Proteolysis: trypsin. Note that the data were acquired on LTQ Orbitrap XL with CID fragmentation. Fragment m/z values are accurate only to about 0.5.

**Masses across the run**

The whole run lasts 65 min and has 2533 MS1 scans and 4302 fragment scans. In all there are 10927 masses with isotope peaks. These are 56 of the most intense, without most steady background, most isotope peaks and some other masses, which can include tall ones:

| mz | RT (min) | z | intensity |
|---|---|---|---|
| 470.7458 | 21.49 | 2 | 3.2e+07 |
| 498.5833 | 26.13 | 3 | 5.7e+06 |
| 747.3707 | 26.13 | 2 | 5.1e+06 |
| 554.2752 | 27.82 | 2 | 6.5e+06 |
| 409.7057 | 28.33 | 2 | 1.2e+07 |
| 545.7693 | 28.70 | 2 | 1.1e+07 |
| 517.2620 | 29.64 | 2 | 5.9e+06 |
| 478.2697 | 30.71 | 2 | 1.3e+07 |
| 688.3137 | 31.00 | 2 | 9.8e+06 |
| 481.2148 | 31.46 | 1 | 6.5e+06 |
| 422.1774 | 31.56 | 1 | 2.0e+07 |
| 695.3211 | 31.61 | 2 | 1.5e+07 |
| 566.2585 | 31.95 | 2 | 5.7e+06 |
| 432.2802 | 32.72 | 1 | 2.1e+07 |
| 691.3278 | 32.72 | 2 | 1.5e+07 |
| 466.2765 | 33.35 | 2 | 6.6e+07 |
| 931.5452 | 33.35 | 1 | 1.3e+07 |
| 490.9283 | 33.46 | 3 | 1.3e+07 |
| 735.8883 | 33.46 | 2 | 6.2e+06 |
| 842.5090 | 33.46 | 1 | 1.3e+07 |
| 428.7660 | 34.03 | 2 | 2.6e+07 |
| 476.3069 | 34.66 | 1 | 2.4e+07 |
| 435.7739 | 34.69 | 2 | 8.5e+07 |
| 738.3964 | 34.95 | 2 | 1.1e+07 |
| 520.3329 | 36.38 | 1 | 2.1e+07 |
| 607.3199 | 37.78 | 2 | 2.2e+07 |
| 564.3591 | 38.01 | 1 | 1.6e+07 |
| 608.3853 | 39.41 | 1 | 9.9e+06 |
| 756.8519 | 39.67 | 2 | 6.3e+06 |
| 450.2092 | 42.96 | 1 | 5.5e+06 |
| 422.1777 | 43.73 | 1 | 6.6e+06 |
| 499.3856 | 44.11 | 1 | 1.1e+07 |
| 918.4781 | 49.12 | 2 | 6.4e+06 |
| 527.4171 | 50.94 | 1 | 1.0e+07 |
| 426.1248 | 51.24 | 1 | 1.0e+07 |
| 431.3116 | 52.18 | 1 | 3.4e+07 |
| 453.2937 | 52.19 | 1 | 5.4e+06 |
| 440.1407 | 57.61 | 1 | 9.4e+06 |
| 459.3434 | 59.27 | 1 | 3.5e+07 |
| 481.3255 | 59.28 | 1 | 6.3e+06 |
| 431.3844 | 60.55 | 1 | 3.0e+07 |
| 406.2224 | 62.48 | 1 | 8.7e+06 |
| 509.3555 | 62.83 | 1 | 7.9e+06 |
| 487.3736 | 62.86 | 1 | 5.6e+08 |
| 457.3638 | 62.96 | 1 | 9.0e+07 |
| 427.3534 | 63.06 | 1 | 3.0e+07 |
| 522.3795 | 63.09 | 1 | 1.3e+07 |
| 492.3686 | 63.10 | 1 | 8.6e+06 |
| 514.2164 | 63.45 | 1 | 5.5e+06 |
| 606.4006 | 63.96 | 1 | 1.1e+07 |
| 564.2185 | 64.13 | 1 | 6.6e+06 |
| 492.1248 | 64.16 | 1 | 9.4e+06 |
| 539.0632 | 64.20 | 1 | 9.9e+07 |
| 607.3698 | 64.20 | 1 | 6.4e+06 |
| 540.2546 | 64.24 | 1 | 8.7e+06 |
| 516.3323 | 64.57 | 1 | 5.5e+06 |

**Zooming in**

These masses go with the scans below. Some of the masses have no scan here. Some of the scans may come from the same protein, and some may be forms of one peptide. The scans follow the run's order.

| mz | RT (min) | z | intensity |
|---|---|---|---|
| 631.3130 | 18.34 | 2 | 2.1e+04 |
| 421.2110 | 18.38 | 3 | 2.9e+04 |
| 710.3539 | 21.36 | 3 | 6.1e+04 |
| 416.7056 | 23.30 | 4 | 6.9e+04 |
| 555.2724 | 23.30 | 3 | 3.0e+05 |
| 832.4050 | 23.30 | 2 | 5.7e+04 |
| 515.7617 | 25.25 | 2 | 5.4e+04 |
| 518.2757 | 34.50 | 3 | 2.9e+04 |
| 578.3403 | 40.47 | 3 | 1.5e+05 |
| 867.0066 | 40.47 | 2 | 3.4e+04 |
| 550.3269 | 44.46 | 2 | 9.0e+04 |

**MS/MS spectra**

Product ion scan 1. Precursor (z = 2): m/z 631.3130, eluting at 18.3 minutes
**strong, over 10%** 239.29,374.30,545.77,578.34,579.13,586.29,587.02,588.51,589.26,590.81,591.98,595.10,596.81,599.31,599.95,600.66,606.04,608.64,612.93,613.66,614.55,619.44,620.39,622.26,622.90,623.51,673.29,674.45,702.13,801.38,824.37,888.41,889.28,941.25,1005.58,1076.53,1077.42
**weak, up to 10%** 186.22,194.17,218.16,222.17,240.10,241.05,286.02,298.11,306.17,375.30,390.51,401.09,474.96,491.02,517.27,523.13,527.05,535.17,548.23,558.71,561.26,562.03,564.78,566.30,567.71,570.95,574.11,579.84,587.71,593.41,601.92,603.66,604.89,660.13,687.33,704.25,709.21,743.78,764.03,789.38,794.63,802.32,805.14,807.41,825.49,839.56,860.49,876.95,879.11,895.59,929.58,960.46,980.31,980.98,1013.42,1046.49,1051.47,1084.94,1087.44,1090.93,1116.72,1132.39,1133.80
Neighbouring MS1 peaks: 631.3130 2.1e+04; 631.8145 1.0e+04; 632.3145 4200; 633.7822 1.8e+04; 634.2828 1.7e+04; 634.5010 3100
Interpreted peaks: 218.16 [y2], 374.30 [y4], 586.29 [y6], 673.29 [y7], 801.38 [y9], 1005.58 [y11], 1076.53 [y12], 186.22 [b2], 589.26 [b7], 888.41 [b10], 239.29 [b3-H2O], 561.26 [a7], 622.26 [p-H2O^2], 375.30 [y4 M+1], 802.32 [y9 M+1], 889.28 [b10 M+1], 1077.42 [y12 M+1]
Match: GKAGM(+15.99)GASPDGVAK
Match confidence: secure

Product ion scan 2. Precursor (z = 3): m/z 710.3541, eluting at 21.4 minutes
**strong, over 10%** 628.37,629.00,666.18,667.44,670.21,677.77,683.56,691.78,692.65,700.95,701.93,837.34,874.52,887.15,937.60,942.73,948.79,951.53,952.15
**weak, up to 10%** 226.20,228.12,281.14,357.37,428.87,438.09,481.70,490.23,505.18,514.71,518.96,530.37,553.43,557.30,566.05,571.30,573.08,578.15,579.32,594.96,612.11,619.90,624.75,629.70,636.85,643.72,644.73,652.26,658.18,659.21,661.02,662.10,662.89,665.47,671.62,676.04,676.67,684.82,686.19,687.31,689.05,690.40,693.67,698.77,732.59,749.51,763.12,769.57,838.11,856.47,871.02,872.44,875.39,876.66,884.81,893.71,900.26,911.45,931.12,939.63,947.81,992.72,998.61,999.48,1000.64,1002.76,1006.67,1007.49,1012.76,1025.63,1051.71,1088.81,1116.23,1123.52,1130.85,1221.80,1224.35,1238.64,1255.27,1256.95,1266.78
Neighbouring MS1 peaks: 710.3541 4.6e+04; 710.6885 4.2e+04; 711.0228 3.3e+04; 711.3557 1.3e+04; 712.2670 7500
Interpreted peaks: 874.52 [y8], 665.47 [y12^2], 837.34 [y15^2], 887.15 [y16^2], 951.53 [y17^2], 677.77 [y18^3], 228.12 [b2], 571.30 [b5], 999.48 [b9], 628.37 [b11^2], 884.81 [b16^2], 948.79 [b17^2], 942.73 [y17-H2O^2], 875.39 [y8 M+1], 1000.64 [b9 M+1]
Match: VQEVDTQAQKQPQSEAQKS
Match confidence: secure

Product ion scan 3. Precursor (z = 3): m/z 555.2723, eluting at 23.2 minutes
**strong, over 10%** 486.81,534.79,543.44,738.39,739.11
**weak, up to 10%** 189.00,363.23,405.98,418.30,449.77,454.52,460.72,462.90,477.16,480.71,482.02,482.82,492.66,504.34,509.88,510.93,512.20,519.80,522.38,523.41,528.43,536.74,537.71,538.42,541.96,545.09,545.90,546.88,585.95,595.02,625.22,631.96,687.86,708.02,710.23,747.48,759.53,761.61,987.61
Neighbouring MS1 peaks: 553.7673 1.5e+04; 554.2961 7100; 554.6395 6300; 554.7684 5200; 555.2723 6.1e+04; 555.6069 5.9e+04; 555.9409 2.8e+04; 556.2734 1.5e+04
Interpreted peaks: 585.95 [y11^2], 687.86 [y13^2], 738.39 [y14^2], 492.66 [y14^3], 759.53 [b15^2], 482.82 [y9-H2O^2], 486.81 [y14-H2O^3]
Match: TSTGFSTGGAREEHVK
Match confidence: secure

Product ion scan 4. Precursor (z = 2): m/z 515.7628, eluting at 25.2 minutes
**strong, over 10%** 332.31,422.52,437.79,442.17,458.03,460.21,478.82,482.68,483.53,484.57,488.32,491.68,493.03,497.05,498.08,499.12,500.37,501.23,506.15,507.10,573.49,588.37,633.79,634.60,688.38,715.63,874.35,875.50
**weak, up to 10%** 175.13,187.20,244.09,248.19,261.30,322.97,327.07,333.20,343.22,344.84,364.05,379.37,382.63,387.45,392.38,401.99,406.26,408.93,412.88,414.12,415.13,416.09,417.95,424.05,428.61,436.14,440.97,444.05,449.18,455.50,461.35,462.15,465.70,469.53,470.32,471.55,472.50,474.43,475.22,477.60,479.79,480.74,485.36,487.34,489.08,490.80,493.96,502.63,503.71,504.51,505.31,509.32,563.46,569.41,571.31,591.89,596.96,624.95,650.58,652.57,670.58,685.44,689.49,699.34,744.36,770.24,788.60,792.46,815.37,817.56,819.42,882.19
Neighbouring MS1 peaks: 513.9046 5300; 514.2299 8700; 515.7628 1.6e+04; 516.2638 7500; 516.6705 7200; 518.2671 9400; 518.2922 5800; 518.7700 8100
Interpreted peaks: -
Match: unassigned

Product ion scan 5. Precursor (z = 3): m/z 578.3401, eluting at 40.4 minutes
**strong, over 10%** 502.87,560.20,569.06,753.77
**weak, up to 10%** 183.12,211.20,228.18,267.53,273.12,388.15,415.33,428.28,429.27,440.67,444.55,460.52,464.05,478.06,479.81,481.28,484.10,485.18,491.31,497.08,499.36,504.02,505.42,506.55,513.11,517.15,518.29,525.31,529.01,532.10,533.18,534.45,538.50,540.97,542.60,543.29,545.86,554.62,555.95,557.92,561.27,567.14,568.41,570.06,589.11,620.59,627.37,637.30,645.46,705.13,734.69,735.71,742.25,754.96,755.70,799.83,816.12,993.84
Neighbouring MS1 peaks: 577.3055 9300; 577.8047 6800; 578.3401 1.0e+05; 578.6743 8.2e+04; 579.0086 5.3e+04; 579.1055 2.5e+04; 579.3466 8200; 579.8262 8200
Interpreted peaks: 627.37 [y11^2], 753.77 [y14^2], 502.87 [y14^3], 540.97 [y15^3], 228.18 [b2], 532.10 [b10^2], 645.46 [b12^2]
Match: LNPGVKLPDQNIAVVR
Match confidence: secure

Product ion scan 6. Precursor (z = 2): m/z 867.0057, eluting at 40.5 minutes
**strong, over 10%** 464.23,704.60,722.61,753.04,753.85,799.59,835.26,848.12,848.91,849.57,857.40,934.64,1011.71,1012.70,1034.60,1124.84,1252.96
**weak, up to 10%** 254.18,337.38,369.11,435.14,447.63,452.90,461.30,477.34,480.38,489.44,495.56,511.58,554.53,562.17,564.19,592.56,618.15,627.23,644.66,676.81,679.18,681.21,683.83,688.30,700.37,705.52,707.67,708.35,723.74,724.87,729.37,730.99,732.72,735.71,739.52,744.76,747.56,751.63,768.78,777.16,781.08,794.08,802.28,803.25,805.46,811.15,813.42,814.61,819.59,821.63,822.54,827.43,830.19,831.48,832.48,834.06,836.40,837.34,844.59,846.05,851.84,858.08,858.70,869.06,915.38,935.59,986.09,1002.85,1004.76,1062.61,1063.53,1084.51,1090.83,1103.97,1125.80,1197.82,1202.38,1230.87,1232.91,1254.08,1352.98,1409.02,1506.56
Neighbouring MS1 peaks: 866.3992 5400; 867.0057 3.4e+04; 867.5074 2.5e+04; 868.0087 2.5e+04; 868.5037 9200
Interpreted peaks: 799.59 [y7], 1011.71 [y9], 1124.84 [y10], 1252.96 [y11], 627.23 [y11^2], 1409.02 [y13], 753.85 [y14^2], 722.61 [b7], 819.59 [b8], 934.64 [b9], 464.23 [b5-NH3], 592.56 [b6-NH3], 704.60 [b7-H2O], 723.74 [b7 M+1], 935.59 [b9 M+1], 1012.70 [y9 M+1], 1125.80 [y10 M+1], 1254.08 [y11 M+1]
Match: LNPGVKLPDQNIAVVR
Match confidence: secure

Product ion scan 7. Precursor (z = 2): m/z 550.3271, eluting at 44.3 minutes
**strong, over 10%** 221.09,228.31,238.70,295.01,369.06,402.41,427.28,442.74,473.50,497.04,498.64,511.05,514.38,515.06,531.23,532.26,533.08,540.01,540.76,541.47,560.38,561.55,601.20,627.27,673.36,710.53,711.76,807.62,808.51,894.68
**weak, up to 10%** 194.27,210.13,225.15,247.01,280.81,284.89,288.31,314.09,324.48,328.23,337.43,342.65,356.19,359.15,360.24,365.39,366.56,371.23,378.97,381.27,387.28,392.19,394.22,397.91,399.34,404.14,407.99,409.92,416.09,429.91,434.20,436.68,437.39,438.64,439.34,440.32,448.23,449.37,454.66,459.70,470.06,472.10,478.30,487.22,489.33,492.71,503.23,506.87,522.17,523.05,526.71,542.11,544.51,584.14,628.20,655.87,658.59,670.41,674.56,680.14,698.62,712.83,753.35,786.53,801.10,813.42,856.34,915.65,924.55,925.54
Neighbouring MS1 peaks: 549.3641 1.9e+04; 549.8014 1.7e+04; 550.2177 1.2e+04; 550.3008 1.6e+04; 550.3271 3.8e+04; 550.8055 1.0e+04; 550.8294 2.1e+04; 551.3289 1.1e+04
Interpreted peaks: 402.41 [y3], 786.53 [y7], 915.65 [y8], 314.09 [b3], 371.23 [b4], 472.10 [b5], 925.54 [b9], 541.47 [p-H2O^2]
Match: IAEGTLLINR
Match confidence: probable

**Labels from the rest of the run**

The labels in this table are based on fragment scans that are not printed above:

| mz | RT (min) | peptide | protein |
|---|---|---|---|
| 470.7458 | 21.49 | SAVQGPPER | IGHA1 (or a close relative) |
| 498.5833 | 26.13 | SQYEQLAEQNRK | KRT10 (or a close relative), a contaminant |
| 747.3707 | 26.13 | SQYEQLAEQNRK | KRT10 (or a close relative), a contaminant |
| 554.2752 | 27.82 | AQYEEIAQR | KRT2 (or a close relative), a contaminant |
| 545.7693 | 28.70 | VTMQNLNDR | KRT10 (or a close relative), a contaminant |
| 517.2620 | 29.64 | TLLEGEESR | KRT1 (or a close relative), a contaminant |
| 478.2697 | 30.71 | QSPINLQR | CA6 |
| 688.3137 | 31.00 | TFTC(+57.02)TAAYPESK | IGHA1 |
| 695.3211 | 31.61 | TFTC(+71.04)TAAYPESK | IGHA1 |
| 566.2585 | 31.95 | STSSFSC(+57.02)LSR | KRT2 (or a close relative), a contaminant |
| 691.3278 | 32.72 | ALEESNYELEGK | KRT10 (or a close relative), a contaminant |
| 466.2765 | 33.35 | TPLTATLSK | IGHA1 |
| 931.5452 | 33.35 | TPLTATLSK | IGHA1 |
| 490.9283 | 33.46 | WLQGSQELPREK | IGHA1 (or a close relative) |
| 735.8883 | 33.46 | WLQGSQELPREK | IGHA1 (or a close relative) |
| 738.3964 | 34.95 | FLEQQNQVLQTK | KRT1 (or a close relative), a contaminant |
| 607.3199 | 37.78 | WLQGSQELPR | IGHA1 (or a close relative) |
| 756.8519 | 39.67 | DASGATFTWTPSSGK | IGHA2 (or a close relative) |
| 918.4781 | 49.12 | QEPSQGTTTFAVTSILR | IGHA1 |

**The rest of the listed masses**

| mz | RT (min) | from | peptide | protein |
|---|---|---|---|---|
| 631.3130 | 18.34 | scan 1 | GKAGM(+15.99)GASPDGVAK | - |
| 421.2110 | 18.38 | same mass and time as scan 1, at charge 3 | GKAGM(+15.99)GASPDGVAK | - |
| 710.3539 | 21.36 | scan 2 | VQEVDTQAQKQPQSEAQKS | - |
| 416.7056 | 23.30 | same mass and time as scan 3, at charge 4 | TSTGFSTGGAREEHVK | - |
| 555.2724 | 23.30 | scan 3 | TSTGFSTGGAREEHVK | - |
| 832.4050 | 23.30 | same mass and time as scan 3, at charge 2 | TSTGFSTGGAREEHVK | - |
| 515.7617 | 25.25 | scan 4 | unlabelled | - |
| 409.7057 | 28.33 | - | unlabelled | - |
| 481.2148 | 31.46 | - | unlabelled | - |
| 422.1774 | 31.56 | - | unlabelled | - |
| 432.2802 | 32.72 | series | probably an ethoxylated polymer, in a series with steps of C2H4O | - |
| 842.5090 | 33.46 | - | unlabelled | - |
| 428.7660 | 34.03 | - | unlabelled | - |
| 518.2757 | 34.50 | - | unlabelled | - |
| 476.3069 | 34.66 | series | probably an ethoxylated polymer, in a series with steps of C2H4O | - |
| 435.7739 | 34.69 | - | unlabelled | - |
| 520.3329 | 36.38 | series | probably an ethoxylated polymer, in a series with steps of C2H4O | - |
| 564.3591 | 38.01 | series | probably an ethoxylated polymer, in a series with steps of C2H4O | - |
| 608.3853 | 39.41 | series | probably an ethoxylated polymer, in a series with steps of C2H4O | - |
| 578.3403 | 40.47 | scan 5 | LNPGVKLPDQNIAVVR | - |
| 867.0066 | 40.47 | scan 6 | LNPGVKLPDQNIAVVR | - |
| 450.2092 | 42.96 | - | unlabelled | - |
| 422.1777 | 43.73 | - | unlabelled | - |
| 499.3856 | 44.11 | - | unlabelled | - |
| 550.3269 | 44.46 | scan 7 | IAEGTLLINR | - |
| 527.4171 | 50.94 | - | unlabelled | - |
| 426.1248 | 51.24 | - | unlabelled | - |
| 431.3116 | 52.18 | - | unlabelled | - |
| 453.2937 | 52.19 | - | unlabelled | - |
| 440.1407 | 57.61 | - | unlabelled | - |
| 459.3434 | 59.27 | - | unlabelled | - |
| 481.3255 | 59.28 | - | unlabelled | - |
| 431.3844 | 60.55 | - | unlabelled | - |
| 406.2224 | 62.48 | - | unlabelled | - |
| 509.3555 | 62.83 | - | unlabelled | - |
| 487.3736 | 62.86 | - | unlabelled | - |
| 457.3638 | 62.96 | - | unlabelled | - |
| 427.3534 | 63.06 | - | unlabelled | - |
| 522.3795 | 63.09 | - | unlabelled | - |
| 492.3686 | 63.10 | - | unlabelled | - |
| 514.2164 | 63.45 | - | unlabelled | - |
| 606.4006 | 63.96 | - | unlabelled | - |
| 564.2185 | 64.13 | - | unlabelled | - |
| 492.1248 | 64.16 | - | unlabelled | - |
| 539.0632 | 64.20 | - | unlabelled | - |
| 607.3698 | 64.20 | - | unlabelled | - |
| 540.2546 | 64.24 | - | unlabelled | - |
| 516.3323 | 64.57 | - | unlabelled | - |